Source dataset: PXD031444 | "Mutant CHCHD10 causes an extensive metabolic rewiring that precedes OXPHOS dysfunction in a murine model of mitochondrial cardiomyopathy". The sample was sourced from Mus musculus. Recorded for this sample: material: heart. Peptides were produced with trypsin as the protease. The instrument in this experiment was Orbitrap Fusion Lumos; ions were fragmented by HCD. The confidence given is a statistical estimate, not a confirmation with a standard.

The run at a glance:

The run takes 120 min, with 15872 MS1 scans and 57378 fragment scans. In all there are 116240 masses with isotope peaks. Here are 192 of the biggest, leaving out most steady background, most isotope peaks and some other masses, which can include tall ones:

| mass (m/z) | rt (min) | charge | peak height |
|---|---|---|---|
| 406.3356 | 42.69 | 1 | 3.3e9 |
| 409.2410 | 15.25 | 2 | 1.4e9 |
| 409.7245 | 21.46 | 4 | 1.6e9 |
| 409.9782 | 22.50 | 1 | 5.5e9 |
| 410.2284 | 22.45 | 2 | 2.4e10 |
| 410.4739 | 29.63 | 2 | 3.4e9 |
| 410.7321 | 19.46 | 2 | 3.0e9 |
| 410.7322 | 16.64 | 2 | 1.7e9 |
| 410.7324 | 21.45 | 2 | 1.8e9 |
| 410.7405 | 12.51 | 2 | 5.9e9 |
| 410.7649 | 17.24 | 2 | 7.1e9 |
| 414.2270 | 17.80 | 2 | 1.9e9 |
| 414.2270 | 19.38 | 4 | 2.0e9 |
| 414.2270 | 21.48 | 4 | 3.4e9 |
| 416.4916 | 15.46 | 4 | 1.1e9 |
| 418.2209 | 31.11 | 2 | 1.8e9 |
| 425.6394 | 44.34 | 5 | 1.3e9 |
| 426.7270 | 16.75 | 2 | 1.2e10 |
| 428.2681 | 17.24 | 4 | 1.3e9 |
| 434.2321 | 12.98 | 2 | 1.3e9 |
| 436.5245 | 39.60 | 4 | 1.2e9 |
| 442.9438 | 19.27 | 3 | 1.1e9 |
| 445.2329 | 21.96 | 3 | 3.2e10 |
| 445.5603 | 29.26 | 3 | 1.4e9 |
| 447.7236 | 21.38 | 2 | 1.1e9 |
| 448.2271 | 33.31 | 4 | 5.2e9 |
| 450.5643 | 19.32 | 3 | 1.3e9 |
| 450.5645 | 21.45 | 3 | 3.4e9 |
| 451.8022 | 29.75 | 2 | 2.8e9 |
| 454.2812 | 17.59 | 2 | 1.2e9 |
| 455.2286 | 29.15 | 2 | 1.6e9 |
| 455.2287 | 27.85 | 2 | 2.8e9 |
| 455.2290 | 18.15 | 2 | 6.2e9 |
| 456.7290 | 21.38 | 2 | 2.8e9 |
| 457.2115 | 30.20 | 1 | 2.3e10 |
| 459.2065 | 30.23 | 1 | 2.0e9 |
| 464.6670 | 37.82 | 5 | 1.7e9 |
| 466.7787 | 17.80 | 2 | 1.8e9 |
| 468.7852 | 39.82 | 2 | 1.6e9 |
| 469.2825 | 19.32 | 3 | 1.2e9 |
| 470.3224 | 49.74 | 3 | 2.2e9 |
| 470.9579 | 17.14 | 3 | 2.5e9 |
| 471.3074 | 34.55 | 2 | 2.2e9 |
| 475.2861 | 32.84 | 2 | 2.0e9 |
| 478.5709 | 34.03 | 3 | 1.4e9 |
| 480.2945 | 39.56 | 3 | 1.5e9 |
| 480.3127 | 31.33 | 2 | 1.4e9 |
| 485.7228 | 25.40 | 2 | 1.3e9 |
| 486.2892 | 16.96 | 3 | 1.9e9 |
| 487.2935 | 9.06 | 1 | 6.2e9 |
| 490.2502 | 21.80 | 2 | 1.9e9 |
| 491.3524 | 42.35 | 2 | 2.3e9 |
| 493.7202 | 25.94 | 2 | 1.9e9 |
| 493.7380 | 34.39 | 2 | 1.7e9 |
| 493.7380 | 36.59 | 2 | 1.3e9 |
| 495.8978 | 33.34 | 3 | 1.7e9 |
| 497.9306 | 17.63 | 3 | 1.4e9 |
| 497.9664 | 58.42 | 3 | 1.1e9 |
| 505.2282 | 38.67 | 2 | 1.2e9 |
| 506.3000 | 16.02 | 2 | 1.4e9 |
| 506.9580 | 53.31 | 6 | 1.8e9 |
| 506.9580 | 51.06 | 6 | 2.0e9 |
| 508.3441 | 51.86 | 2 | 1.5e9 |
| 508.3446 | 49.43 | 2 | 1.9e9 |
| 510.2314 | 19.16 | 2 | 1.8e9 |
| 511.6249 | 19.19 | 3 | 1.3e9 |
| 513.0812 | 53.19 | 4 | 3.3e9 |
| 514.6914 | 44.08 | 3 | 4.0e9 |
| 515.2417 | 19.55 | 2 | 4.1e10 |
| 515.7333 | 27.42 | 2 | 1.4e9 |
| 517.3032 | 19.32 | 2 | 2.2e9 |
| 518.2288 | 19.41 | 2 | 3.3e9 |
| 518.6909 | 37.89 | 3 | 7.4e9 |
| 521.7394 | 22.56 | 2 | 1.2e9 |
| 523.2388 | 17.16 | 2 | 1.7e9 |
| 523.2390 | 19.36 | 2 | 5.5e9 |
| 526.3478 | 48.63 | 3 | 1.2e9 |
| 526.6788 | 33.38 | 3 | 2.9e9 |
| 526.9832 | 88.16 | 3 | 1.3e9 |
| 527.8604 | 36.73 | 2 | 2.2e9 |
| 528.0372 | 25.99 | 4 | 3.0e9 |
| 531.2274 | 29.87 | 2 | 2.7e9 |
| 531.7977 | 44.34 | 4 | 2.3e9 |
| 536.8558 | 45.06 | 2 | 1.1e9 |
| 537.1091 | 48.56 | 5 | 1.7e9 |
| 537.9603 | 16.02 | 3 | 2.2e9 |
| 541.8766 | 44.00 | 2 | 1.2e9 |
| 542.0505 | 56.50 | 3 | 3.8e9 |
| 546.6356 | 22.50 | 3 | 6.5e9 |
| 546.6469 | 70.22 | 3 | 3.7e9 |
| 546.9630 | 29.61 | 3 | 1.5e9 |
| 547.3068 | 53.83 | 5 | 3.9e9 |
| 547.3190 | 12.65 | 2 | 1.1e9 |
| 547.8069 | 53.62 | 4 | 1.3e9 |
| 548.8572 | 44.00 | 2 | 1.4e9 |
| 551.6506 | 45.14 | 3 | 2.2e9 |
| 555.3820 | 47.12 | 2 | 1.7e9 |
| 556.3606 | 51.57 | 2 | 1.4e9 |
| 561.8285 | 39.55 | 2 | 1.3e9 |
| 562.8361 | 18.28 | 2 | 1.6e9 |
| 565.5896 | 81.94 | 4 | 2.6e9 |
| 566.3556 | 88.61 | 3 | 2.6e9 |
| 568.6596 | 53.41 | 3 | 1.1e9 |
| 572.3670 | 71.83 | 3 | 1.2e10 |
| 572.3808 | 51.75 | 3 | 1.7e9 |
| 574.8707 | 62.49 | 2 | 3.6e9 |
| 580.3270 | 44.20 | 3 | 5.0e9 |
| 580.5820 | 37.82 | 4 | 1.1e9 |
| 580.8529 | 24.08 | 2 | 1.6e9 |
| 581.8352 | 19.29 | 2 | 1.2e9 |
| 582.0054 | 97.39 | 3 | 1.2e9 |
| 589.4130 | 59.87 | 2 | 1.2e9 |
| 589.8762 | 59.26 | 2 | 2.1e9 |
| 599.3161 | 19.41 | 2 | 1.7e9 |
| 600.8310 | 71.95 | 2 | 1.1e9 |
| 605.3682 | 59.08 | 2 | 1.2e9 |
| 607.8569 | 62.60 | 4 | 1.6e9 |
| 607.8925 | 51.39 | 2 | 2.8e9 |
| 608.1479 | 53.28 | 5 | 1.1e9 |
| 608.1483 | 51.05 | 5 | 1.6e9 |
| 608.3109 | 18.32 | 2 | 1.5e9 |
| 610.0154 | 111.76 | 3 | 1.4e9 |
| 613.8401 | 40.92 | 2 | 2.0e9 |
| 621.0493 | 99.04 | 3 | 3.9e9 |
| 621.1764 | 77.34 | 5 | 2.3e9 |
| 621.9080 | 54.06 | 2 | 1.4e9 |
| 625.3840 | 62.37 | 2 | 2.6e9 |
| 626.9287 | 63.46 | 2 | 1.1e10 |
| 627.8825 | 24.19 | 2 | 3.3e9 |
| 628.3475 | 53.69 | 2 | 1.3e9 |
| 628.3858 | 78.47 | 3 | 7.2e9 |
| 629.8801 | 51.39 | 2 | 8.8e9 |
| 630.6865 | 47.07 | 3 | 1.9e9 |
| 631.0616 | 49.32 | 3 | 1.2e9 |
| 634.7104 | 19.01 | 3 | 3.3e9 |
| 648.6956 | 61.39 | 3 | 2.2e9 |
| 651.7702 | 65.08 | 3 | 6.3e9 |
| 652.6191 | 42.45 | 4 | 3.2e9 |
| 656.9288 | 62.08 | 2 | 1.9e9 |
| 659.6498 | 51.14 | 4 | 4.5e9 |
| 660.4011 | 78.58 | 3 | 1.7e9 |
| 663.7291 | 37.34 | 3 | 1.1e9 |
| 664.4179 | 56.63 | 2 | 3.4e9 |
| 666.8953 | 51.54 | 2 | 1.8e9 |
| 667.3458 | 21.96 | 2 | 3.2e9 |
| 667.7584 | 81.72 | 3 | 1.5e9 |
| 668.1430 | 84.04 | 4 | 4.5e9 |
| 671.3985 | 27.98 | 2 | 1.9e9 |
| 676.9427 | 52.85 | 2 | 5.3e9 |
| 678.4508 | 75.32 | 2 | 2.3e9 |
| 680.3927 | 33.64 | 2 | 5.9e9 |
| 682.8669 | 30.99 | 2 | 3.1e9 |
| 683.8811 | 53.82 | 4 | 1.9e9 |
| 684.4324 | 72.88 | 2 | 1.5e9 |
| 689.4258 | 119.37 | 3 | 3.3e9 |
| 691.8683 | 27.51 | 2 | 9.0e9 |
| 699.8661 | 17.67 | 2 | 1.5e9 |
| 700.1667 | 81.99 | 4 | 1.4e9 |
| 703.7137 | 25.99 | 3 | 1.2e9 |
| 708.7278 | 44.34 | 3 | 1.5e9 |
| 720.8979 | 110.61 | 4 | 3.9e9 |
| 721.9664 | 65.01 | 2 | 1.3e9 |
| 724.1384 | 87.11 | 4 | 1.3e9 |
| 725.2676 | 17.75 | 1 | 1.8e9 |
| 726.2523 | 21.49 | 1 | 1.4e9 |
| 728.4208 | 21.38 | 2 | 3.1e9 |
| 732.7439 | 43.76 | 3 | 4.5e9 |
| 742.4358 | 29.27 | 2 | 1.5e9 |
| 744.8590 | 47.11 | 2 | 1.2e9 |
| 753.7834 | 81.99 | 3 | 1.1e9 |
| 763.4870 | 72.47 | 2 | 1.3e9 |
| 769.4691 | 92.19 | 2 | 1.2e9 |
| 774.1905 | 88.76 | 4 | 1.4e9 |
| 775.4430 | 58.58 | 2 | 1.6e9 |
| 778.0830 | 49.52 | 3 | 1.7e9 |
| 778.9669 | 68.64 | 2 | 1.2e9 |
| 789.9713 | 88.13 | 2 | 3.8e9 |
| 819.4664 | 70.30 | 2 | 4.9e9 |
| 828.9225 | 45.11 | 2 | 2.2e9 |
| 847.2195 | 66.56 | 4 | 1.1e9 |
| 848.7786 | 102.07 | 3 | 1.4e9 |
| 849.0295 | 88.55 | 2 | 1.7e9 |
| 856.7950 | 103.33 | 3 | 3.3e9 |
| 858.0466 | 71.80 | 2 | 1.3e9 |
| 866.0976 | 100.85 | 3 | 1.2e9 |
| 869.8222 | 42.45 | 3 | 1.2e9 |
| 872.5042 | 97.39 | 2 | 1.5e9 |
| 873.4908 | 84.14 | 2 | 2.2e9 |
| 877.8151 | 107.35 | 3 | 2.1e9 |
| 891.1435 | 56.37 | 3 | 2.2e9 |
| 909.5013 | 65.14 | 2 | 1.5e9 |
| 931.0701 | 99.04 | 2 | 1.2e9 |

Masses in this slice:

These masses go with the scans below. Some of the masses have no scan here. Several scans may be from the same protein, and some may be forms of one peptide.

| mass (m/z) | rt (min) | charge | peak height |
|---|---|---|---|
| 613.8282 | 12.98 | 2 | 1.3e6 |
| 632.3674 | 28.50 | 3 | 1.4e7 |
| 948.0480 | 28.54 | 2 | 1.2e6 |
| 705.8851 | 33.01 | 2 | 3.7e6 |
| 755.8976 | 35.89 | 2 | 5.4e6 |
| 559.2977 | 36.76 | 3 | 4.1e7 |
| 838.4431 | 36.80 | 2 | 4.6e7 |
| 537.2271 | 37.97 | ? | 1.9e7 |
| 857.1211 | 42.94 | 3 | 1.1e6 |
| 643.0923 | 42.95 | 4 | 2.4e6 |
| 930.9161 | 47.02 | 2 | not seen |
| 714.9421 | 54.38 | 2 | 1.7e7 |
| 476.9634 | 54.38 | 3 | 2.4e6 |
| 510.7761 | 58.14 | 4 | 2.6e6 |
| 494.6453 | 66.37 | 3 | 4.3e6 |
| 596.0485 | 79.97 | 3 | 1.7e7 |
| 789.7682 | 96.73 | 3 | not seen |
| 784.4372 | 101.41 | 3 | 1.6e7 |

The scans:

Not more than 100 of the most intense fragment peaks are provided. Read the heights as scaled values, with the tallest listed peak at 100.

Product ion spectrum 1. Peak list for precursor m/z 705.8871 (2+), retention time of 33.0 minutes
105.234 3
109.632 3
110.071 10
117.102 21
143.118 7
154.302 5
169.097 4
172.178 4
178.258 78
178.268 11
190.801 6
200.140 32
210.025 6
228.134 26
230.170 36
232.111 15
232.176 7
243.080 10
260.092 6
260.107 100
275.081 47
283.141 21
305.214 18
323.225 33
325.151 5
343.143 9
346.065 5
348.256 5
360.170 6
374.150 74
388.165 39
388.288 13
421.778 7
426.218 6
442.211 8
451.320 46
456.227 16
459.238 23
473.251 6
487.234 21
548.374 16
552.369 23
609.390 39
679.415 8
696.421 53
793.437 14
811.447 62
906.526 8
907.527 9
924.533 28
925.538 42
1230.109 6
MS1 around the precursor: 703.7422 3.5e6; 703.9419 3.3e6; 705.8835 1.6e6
Identified fragments: none
Proposed peptide: unidentified

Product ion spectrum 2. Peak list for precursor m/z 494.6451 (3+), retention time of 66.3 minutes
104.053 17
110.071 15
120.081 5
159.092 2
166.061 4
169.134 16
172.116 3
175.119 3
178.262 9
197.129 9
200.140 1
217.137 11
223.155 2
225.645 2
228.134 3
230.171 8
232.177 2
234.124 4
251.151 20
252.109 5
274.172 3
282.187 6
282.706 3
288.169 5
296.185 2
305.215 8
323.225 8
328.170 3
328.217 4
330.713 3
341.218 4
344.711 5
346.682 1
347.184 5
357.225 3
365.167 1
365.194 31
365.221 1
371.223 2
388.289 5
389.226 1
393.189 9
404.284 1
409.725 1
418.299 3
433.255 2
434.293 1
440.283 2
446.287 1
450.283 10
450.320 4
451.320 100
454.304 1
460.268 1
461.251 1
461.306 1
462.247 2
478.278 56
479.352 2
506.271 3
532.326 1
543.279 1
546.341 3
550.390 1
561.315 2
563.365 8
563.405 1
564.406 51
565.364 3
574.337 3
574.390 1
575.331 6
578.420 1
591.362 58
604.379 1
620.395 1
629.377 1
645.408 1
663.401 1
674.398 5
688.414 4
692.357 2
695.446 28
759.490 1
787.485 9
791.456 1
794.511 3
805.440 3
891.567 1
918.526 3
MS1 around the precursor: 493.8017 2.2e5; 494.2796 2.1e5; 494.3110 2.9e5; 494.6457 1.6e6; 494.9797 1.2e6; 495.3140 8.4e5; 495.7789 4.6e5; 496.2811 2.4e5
Identified fragments: {"451.32": "y1", "591.36": "b5", "478.28": "b4", "564.41": "y2", "365.19": "b3", "695.45": "y3", "251.15": "b2", "104.05": "imm. M", "169.13": "internal-PV-CO", "110.07": "imm. H", "450.28": "a4", "197.13": "internal-PV", "787.49": "b7", "305.22": "whole tag", "563.37": "a5", "252.11": "internal-HN", "344.71": "b6++", "347.18": "b3-H2O", "341.22": "internal-NLI", "688.41": "b6", "228.13": "internal-NL", "794.51": "y4", "574.34": "b5-NH3", "328.17": "internal-PVM", "282.71": "y2++", "918.53": "b8", "223.16": "a2", "296.19": "b5++", "891.57": "y5", "461.25": "b4-NH3", "759.49": "a7", "200.14": "internal-NL-CO", "446.29": "y5++", "460.27": "b4-H2O", "434.29": "y1-NH3"}
Proposed peptide: IHNLIPVMLK[TMTpro]
Confidence: almost certain
Close rivals: nothing close

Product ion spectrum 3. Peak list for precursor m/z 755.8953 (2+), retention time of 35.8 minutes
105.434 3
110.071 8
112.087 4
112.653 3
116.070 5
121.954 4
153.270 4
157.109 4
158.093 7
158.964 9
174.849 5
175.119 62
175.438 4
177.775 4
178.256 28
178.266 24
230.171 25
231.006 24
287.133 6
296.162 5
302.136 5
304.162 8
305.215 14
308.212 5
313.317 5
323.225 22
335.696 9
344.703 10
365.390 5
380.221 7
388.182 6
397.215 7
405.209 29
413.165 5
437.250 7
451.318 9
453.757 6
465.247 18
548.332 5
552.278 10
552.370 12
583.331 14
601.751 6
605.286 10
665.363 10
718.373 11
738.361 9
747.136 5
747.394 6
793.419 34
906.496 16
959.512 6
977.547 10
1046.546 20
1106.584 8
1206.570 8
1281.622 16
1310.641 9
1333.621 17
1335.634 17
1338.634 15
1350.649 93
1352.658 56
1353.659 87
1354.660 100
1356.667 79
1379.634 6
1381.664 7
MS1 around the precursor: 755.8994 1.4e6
Identified fragments: {"175.12": "y1", "793.42": "b4", "405.21": "y3", "1046.55": "y9", "465.25": "b1", "906.50": "b5", "305.22": "whole tag", "718.37": "y6", "605.29": "y5", "977.55": "b6", "665.36": "b3", "552.28": "b2", "304.16": "y2", "1106.58": "b7", "158.09": "y1-NH3", "437.25": "a1", "287.13": "y2-NH3", "959.51": "y8", "747.39": "prec-NH3++", "388.18": "y3-NH3", "302.14": "internal-AET", "157.11": "y1-H2O", "112.09": "imm. R-NH3"}
Proposed peptide: [TMTpro]-C[Carbamidomethyl]SLQLAETER
Confidence: almost certain
Close rivals: nothing close

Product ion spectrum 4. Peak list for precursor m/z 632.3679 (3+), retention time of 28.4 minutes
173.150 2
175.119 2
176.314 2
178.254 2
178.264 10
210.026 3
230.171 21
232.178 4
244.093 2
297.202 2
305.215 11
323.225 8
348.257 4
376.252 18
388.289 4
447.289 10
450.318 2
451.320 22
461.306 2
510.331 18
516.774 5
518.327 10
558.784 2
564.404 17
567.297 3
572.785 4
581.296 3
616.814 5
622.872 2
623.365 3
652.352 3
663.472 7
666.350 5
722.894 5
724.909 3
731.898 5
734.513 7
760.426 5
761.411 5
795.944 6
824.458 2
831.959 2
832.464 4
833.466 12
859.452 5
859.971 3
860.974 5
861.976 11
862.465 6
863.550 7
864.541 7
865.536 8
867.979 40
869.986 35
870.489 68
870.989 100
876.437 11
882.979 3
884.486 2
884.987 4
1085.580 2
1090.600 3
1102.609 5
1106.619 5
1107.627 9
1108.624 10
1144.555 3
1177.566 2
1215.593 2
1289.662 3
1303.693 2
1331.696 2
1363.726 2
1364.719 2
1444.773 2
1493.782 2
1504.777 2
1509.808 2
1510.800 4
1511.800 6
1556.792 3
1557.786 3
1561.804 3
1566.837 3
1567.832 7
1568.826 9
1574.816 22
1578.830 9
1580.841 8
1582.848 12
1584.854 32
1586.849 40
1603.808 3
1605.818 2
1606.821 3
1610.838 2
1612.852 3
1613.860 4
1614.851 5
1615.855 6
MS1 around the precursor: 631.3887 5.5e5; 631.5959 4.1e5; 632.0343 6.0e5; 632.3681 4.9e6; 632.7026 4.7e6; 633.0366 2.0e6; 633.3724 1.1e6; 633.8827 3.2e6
Identified fragments: {"451.32": "y1", "510.33": "y6++", "376.25": "b1", "564.40": "y2", "876.44": "b6", "305.22": "whole tag", "447.29": "b2", "518.33": "b3", "734.51": "y4", "863.55": "y5", "663.47": "y3", "760.43": "y11++", "761.41": "b5", "666.35": "b10++", "616.81": "b9++", "722.89": "b11++", "516.77": "b7++", "348.26": "a1", "572.79": "b8-NH3++", "623.37": "y8-NH3++", "581.30": "b8++", "1144.56": "b8-NH3", "724.91": "y10++", "1215.59": "b9-NH3", "1444.77": "b11", "1331.70": "b10", "622.87": "y8-H2O++", "1303.69": "a10"}
Proposed peptide: [TMTpro]-AAADQDREAVLK[TMTpro]
Confidence: almost certain
Close rivals: nothing close

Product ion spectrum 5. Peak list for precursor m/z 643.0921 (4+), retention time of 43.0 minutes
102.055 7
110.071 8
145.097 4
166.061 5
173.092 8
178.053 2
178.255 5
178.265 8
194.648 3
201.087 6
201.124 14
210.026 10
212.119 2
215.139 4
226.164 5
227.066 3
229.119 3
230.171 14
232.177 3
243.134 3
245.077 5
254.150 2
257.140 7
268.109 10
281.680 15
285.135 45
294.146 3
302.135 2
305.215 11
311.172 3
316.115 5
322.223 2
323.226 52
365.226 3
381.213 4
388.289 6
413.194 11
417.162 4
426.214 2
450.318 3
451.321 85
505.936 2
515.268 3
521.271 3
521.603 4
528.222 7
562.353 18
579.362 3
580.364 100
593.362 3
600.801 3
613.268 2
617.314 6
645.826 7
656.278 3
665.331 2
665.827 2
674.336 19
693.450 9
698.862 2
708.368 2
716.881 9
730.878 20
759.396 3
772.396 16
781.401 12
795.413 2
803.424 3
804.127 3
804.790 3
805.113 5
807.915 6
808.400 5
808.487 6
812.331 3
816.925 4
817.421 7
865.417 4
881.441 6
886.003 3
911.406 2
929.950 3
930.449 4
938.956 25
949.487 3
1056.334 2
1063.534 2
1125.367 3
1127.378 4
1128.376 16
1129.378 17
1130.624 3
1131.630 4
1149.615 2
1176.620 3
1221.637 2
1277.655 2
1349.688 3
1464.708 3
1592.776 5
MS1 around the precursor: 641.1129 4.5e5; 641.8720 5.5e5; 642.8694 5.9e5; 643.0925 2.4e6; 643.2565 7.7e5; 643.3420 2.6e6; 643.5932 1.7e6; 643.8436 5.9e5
Identified fragments: {"580.36": "y2", "451.32": "y1", "938.96": "b15++", "730.88": "b11++", "674.34": "b10++", "562.35": "y2-H2O", "772.40": "b12-H2O++", "281.68": "y2-H2O++", "201.12": "internal-DI-CO", "781.40": "b12++", "305.22": "whole tag", "693.45": "y3", "173.09": "internal-TA", "110.07": "imm. H", "817.42": "b13++ M+1", "102.06": "imm. E", "645.83": "b9++", "881.44": "b14++", "201.09": "internal-AE", "807.92": "b13-H2O++", "617.31": "b8++", "316.12": "internal-AED", "245.08": "internal-ED", "808.40": "b13-NH3++", "226.16": "y1++", "816.93": "b13++", "215.14": "internal-LT", "930.45": "b15-NH3++", "145.10": "internal-TA-CO", "417.16": "internal-TAED", "929.95": "b15-H2O++", "227.07": "internal-ED-H2O", "243.13": "internal-IE", "229.12": "internal-DI", "302.14": "internal-TAE", "665.83": "b10-NH3++", "665.33": "b10-H2O++"}
Proposed peptide: [TMTpro]-FHQDQSSVGGLTAEDIEK[TMTpro]
Confidence: almost certain
Close rivals: nothing close

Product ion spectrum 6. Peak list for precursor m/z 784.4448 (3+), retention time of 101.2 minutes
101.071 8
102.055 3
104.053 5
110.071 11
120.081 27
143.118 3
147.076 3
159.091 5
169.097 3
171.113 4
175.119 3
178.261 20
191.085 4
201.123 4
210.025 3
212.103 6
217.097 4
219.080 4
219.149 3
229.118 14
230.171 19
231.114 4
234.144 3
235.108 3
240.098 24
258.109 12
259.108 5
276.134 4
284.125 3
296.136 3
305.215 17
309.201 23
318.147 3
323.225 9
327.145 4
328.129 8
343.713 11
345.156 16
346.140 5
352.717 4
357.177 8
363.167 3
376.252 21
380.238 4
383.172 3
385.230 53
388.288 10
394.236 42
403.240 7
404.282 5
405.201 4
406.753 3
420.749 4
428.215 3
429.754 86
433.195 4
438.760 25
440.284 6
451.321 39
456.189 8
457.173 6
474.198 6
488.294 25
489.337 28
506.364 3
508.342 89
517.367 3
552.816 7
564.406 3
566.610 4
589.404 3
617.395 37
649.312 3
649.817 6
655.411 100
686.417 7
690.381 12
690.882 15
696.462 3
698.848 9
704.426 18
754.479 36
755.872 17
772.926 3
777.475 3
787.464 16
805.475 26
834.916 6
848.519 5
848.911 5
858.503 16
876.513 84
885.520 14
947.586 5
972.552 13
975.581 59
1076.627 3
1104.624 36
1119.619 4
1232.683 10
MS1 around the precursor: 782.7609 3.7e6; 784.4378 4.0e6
Identified fragments: {"655.41": "y3", "508.34": "y2", "876.51": "b6", "975.58": "b7", "451.32": "y1", "617.40": "b3", "1104.62": "b8", "754.48": "y4", "489.34": "b2", "120.08": "imm. F", "805.48": "b5", "240.10": "internal-EQ-H2O", "376.25": "b1", "704.43": "b4", "305.22": "whole tag", "787.46": "b5-H2O", "345.16": "internal-QFS-H2O", "858.50": "b6-H2O", "229.12": "internal-VE", "885.52": "y5", "972.55": "y6", "258.11": "internal-EQ", "1232.68": "b9", "357.18": "internal-VEQ", "101.07": "imm. Q", "686.42": "b4-H2O", "104.05": "imm. M", "848.52": "a6", "947.59": "a7", "1119.62": "y7", "217.10": "internal-FS-H2O", "276.13": "internal-QF", "191.09": "internal-SM-CO", "201.12": "internal-VE-CO", "171.11": "internal-AV", "219.08": "internal-SM", "143.12": "internal-AV-CO", "1076.63": "a8", "589.40": "a3", "363.17": "internal-QFS", "428.22": "internal-AVEQ", "102.06": "imm. E", "235.11": "internal-FS", "318.15": "internal-SMV"}
Proposed peptide: [TMTpro]-ALQSTAVEQFSMVFGK[TMTpro]
Confidence: highly likely
Close rivals: nothing close

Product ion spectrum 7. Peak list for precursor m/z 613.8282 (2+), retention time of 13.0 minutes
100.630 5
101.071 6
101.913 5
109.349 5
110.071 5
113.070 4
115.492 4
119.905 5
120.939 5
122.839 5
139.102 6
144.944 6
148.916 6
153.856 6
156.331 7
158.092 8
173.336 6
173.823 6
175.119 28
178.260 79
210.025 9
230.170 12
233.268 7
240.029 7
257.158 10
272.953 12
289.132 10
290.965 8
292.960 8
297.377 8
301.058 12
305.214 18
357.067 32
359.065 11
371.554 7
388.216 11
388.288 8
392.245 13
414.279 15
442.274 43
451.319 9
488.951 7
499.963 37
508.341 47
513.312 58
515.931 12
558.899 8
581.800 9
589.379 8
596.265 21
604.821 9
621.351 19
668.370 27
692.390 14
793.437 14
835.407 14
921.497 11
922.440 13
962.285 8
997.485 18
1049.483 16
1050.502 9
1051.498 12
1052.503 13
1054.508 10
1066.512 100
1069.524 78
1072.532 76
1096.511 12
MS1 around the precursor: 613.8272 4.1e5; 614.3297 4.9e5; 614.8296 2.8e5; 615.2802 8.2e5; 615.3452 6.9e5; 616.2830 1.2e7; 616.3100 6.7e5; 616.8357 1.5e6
Identified fragments: {"175.12": "y1", "621.35": "b4", "305.21": "whole tag", "692.39": "b5", "835.41": "y8", "793.44": "b6", "392.25": "b1", "921.50": "b7", "289.13": "y2-NH3", "604.82": "prec-H2O++", "158.09": "y1-NH3", "101.07": "imm. Q"}
Proposed peptide: [TMTpro]-SAGTATQMR
Confidence: highly likely
Close rivals: nothing close

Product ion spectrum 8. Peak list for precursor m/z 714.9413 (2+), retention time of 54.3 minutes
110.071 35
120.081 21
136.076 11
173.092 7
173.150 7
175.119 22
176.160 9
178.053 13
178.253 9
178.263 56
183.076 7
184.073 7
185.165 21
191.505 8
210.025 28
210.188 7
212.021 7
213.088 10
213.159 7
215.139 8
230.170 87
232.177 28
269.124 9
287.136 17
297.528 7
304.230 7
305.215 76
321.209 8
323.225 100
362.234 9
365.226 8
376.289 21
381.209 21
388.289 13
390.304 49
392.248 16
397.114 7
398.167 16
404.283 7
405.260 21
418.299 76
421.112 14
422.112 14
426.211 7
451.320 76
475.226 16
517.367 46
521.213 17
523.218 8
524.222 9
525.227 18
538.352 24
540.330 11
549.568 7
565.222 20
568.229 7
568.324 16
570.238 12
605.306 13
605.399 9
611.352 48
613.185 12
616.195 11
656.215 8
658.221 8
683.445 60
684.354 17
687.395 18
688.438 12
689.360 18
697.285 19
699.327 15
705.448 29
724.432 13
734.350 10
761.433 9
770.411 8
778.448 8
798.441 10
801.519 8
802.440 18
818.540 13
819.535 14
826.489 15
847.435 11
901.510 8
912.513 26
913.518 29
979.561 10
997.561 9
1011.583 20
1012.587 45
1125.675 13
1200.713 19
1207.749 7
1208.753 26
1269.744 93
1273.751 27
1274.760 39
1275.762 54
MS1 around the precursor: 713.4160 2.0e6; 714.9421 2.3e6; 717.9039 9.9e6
Identified fragments: {"418.30": "b1", "451.32": "y1", "305.22": "whole tag", "390.30": "a1", "611.35": "y2", "517.37": "b2", "705.45": "b4", "913.52": "y5 M+1", "912.51": "y5", "1011.58": "y6", "818.54": "b5", "724.43": "y3"}
Proposed peptide: [TMTpro]-IVSTLC[Carbamidomethyl]K[TMTpro]
Confidence: highly likely
Close rivals: nothing close

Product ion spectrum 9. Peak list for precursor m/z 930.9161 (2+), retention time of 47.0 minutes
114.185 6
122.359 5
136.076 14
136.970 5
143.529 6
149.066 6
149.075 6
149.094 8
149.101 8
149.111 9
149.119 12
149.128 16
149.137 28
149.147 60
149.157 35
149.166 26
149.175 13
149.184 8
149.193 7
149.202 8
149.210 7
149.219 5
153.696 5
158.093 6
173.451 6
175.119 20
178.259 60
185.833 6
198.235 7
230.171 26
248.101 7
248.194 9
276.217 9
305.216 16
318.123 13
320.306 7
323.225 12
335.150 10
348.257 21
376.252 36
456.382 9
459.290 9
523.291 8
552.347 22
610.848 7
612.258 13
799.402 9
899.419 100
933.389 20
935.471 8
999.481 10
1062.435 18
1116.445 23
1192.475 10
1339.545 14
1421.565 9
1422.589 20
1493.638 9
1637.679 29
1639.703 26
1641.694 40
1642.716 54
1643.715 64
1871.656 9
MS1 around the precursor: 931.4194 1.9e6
Identified fragments: {"376.25": "b1", "348.26": "a1", "175.12": "y1", "933.39": "y7", "1062.44": "y8", "305.22": "whole tag", "136.08": "imm. Y", "318.12": "y2-NH3", "612.26": "y4", "335.15": "y2", "999.48": "b6", "459.29": "b2-CH4SO", "799.40": "b4", "523.29": "b2", "158.09": "y1-NH3"}
Proposed peptide: [TMTpro]-AM[Oxidation]FEEAYSNYC[Carbamidomethyl]R
Confidence: almost certain
Close rivals: nothing close

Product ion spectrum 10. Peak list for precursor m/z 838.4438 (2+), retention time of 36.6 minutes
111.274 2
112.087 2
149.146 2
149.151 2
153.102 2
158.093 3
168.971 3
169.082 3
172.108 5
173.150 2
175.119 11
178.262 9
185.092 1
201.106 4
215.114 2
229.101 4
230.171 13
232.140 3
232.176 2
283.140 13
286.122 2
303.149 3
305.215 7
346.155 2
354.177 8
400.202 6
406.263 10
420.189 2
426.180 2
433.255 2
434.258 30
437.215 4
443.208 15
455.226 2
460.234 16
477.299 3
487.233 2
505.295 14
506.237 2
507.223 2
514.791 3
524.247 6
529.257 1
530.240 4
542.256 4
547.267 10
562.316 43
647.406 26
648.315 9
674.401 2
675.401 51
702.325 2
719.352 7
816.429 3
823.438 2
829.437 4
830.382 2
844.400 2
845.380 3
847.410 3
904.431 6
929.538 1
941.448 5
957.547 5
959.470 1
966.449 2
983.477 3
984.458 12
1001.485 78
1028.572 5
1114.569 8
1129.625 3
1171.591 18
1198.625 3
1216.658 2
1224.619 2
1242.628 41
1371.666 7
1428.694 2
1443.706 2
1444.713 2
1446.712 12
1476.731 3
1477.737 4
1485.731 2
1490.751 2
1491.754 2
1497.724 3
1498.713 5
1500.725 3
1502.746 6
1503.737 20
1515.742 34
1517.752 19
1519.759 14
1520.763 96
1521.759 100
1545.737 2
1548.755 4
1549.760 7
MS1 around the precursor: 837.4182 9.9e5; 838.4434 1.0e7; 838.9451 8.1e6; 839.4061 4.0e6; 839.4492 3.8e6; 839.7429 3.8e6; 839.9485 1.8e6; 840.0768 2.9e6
Identified fragments: {"1001.49": "y10", "675.40": "b4", "562.32": "b3", "1242.63": "y13", "434.26": "b1", "647.41": "a4", "1171.59": "y12", "460.23": "y4", "443.21": "y4-NH3", "505.30": "b2", "283.14": "internal-PGQ", "984.46": "y10-NH3", "175.12": "y1", "547.27": "y5", "406.26": "a1", "648.32": "y6", "1114.57": "y11", "354.18": "internal-PGQA", "719.35": "y7", "305.22": "whole tag", "904.43": "y9", "1028.57": "b8", "530.24": "y5-NH3", "542.26": "internal-PGQATS", "201.11": "internal-PM-CO", "829.44": "prec-H2O++", "229.10": "internal-PM", "232.14": "y2", "1129.63": "b9", "847.41": "y8", "477.30": "a2", "158.09": "y1-NH3", "983.48": "y10-H2O", "286.12": "internal-PMG", "1216.66": "b10", "830.38": "y8-NH3", "112.09": "imm. R-NH3", "215.11": "y2-NH3", "455.23": "internal-PGQAT", "1224.62": "y13-H2O", "346.16": "y3-NH3", "702.33": "y7-NH3", "529.26": "y5-H2O", "185.09": "internal-SP"}
Proposed peptide: [TMTpro]-EAGLPGQATSPMGR
Confidence: almost certain
Close rivals: nothing close

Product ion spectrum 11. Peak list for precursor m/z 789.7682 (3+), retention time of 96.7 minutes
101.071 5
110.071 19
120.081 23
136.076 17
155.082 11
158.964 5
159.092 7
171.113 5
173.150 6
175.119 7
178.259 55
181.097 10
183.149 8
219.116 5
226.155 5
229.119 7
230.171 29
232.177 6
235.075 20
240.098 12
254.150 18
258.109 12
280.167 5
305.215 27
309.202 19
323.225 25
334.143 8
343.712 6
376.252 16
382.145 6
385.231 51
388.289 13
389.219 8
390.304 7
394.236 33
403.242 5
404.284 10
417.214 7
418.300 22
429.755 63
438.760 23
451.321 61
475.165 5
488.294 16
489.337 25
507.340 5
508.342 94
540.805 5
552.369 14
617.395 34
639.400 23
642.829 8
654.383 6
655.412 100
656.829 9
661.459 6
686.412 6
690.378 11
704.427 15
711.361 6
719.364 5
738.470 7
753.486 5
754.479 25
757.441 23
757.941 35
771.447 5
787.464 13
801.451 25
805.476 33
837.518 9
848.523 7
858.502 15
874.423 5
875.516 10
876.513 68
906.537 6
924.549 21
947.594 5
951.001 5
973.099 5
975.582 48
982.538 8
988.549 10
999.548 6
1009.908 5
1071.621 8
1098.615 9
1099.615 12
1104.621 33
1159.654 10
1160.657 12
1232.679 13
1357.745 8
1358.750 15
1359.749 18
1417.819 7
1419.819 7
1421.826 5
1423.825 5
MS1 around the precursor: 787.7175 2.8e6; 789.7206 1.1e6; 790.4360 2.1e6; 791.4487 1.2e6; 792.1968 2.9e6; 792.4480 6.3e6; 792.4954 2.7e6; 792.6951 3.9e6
Relative to scan 6, the neutral mass is about 15.97 Da heavier. Shared peaks include that scan's b6, b7, b8, b9, y1, y2, y3 and y4.
Identified fragments: {"655.41": "y3", "508.34": "y2", "876.51": "b6", "451.32": "y1", "975.58": "b7", "617.40": "b3", "1104.62": "b8", "805.48": "b5", "305.22": "whole tag", "754.48": "y4", "489.34": "b2", "120.08": "imm. F", "924.55": "y6-CH4SO", "376.25": "b1", "704.43": "b4", "858.50": "b6-H2O", "1232.68": "b9", "787.46": "b5-H2O", "988.55": "y6", "837.52": "y5-CH4SO", "1071.62": "y7-CH4SO", "334.14": "internal-SM[Oxidation]V", "848.52": "a6", "686.41": "b4-H2O", "382.15": "internal-FSM[Oxidation]", "101.07": "imm. Q"}
Proposed peptide: [TMTpro]-ALQSTAVEQFSM[Oxidation]VFGK[TMTpro]
Confidence: almost certain
Close rivals: nothing close
Another precursor seems to contribute: [TMTpro]-VSYFPTVPGVYIVSTK[TMTpro] [z=3] - y2 552.37, y3 639.40, b3 654.38, y4 738.47, b4 801.45, b6 999.55, b7 1098.62

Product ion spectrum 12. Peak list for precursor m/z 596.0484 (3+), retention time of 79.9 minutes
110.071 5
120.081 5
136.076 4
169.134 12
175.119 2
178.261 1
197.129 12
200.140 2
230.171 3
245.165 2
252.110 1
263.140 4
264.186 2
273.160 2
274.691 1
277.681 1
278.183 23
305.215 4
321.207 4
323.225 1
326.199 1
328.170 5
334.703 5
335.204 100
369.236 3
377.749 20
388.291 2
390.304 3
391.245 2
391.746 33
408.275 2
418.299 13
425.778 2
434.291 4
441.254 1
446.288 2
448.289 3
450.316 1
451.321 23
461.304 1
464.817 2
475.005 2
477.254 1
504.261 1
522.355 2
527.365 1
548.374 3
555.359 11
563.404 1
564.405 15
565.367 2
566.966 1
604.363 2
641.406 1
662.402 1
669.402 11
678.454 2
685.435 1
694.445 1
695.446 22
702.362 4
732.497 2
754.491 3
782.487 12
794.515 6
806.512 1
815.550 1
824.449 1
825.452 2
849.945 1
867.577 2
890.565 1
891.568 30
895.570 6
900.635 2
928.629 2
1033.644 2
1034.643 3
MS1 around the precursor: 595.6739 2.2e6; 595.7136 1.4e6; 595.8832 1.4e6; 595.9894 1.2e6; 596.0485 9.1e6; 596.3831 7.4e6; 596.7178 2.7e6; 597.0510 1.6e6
Compared with scan 2, the neutral mass is about 304.21 Da heavier. Shared peaks include scan 2's y1, y2, y3, y4, y5 and y5++. Moved by the same mass, divided by the ion's charge: scan 2's b2 to 555.36, b3 to 669.40, b4 to 782.49, b5 to 895.57, b5++ to 448.29.
Identified fragments: {"335.20": "b3++", "391.75": "b4++", "891.57": "y5", "451.32": "y1", "278.18": "b2++", "695.45": "y3", "564.41": "y2", "418.30": "b1", "782.49": "b4", "169.13": "internal-PV-CO", "197.13": "internal-PV", "555.36": "b2", "669.40": "b3", "895.57": "b5", "794.52": "y4", "328.17": "internal-PVM", "110.07": "imm. H", "434.29": "y1-NH3", "305.22": "whole tag", "448.29": "b5++", "754.49": "a4", "390.30": "a1", "867.58": "a5", "446.29": "y5++", "441.25": "internal-IPVM", "527.37": "a2", "252.11": "internal-HN", "641.41": "a3", "326.20": "b3-H2O++"}
Proposed peptide: [TMTpro]-IHNLIPVMLK[TMTpro]
Confidence: almost certain
Close rivals: nothing close

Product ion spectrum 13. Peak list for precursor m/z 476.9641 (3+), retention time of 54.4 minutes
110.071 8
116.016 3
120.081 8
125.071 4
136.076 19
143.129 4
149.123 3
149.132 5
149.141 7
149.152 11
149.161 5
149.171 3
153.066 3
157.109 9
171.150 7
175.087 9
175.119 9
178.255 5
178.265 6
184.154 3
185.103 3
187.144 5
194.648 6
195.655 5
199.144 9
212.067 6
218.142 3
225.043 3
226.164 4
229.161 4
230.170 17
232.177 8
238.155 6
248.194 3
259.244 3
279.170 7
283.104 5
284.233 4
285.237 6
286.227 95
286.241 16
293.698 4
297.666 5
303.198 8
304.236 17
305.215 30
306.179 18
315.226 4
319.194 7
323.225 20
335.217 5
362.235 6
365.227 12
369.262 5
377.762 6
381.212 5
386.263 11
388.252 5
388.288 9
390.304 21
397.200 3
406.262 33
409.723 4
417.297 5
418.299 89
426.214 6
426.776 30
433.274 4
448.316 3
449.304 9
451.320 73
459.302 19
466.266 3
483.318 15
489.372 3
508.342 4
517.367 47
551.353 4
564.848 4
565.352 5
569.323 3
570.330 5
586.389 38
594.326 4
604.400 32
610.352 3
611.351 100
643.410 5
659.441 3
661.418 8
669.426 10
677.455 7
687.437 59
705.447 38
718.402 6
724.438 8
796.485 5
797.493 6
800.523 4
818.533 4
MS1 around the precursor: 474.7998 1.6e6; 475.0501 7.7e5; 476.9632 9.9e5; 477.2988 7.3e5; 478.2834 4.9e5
The same neutral mass as scan 8, at another charge and at about the same time. The peaks in common include that scan's b1, b2, b4, b5, y1, y2 and y3.
Identified fragments: {"611.35": "y2", "418.30": "b1", "451.32": "y1", "687.44": "b4-H2O", "517.37": "b2", "705.45": "b4", "586.39": "b3-H2O", "604.40": "b3", "305.22": "whole tag", "390.30": "a1", "306.18": "y2++", "724.44": "y3", "677.46": "a4", "297.67": "y2-NH3++", "594.33": "y2-NH3", "226.16": "y1++", "800.52": "b5-H2O", "818.53": "b5", "489.37": "a2"}
Proposed peptide: [TMTpro]-IVSTLC[Carbamidomethyl]K[TMTpro]
Confidence: almost certain
Close rivals: nothing close

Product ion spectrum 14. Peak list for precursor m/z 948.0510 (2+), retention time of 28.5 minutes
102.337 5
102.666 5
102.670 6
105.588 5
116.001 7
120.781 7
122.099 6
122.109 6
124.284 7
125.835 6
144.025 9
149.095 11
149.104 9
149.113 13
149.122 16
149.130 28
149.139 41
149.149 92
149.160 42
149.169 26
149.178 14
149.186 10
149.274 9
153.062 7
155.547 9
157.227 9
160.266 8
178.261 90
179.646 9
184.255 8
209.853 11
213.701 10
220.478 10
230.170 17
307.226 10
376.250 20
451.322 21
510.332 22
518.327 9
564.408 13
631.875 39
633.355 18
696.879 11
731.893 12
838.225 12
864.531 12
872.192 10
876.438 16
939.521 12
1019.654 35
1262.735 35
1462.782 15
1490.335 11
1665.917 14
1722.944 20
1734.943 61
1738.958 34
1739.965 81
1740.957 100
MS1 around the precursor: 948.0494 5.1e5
The same neutral mass as scan 4, in a different charge state and at about the same time. Recurring here: that scan's b1, b3, b6, y1, y2 and y6++.
Identified fragments: {"631.88": "y8++", "1019.65": "y6", "1262.74": "y8", "510.33": "y6++", "451.32": "y1", "376.25": "b1", "633.36": "b4", "876.44": "b6", "564.41": "y2", "518.33": "b3"}
Proposed peptide: [TMTpro]-AAADQDREAVLK[TMTpro]
Confidence: almost certain
Close rivals: nothing close

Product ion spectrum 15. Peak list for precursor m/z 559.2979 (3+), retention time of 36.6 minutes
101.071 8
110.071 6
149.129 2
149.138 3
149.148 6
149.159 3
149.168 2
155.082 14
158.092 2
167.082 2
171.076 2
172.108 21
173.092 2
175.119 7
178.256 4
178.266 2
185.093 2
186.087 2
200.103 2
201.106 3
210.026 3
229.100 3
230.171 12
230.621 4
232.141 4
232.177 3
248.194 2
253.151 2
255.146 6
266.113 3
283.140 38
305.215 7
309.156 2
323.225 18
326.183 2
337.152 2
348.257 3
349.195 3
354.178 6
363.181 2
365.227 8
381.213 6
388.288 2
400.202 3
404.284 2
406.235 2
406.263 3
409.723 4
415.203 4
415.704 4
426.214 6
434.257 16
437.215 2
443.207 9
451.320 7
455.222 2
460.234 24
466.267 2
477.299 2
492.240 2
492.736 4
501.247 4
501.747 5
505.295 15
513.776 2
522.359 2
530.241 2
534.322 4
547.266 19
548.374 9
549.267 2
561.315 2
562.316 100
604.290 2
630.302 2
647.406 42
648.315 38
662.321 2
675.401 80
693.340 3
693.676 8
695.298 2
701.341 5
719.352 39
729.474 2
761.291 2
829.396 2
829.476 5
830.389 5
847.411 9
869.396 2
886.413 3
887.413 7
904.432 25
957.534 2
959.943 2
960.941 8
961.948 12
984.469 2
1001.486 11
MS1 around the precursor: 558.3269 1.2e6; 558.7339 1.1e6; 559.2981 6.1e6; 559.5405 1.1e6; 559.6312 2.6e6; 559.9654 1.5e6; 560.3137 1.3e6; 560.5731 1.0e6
Same neutral mass as scan 10, at another charge and at about the same time. Recurring here: that scan's y2, y4, y5, y6, y7, y8, y9 and y10.
Identified fragments: {"562.32": "b3", "675.40": "b4", "647.41": "a4", "719.35": "y7", "648.32": "y6", "283.14": "internal-PGQ", "904.43": "y9", "460.23": "y4", "172.11": "internal-QA-CO", "547.27": "y5", "434.26": "b1", "505.30": "b2", "155.08": "internal-PG", "1001.49": "y10", "443.21": "y4-NH3", "847.41": "y8", "101.07": "imm. Q", "887.41": "y9-NH3", "175.12": "y1", "305.22": "whole tag", "354.18": "internal-PGQA", "830.39": "y8-NH3", "501.75": "y10++ M+1", "701.34": "y7-H2O", "829.48": "b6", "232.14": "y2", "501.25": "y10++", "492.74": "y10-NH3++", "230.62": "y4++", "415.70": "y8-H2O++ M+1", "534.32": "a3", "415.20": "y8-H2O++", "886.41": "y9-H2O", "229.10": "internal-PM", "201.11": "internal-PM-CO", "406.26": "a1", "186.09": "internal-GQ", "492.24": "y10-H2O++", "363.18": "y3", "957.53": "b7", "477.30": "a2", "158.09": "y1-NH3", "200.10": "internal-QA", "630.30": "y6-H2O", "530.24": "y5-NH3", "185.09": "internal-SP", "829.40": "y8-H2O", "173.09": "internal-AT", "167.08": "internal-SP-H2O"}
Proposed peptide: [TMTpro]-EAGLPGQATSPMGR
Confidence: almost certain
Close rivals: nothing close

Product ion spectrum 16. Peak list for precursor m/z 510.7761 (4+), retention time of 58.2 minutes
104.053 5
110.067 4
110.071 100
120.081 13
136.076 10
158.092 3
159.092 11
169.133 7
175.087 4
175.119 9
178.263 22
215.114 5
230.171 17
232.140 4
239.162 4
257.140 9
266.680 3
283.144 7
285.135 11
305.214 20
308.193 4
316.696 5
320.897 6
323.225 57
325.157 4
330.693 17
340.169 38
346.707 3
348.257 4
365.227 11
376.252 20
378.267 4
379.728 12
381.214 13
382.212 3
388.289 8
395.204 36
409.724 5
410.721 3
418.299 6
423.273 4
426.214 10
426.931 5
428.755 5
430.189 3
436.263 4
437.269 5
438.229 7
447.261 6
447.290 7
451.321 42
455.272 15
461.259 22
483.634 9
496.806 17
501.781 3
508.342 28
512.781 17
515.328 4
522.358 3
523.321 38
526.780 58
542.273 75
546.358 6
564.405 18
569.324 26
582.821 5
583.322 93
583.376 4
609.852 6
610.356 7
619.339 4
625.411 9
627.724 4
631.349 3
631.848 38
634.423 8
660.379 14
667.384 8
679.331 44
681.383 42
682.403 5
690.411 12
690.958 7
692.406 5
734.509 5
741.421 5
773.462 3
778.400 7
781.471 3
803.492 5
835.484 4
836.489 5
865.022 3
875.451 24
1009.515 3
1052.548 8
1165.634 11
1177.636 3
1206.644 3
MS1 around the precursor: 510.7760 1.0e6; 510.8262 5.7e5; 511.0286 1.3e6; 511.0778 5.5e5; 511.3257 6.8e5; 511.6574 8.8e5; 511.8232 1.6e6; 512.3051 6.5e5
Identified fragments: none
Proposed peptide: unassigned

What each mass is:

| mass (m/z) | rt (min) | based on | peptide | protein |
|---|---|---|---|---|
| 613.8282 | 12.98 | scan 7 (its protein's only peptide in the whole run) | [TMTpro]-SAGTATQMR | Bad (rests on one peptide) |
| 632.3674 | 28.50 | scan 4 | [TMTpro]-AAADQDREAVLK[TMTpro] | Coq8a |
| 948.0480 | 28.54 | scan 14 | [TMTpro]-AAADQDREAVLK[TMTpro] | Coq8a |
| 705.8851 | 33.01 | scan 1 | unassigned | - |
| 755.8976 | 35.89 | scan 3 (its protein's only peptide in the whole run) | [TMTpro]-C[Carbamidomethyl]SLQLAETER | Ndufaf5 (rests on one peptide) |
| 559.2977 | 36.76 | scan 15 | [TMTpro]-EAGLPGQATSPMGR | Coq8a |
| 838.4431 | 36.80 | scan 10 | [TMTpro]-EAGLPGQATSPMGR | Coq8a |
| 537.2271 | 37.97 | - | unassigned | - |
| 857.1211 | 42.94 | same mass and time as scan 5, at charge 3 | [TMTpro]-FHQDQSSVGGLTAEDIEK[TMTpro] | Coq8a |
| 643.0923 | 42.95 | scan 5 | [TMTpro]-FHQDQSSVGGLTAEDIEK[TMTpro] | Coq8a |
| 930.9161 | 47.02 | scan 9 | [TMTpro]-AM[Oxidation]FEEAYSNYC[Carbamidomethyl]R | Coq8a |
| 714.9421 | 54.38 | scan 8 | [TMTpro]-IVSTLC[Carbamidomethyl]K[TMTpro] | Coq8a |
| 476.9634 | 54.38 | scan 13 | [TMTpro]-IVSTLC[Carbamidomethyl]K[TMTpro] | Coq8a |
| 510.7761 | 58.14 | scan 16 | unassigned | - |
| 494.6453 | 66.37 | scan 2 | IHNLIPVMLK[TMTpro] | Coq8a |
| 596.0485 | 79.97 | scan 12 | [TMTpro]-IHNLIPVMLK[TMTpro] | Coq8a |
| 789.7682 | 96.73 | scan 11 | [TMTpro]-ALQSTAVEQFSM[Oxidation]VFGK[TMTpro] | Coq8a |
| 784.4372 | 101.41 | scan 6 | [TMTpro]-ALQSTAVEQFSMVFGK[TMTpro] | Coq8a |

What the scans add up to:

- Scans 2, 4, 5, 6, 8, 9, 10, 11, 12, 13, 14 and 15: 7 peptides of Atypical kinase COQ8A, mitochondrial (Coq8a, Q60936). These scans cover residues 42-57, 124-137, 160-177, 260-266, 525-536, 584-593 and 628-639 of its 645 residues.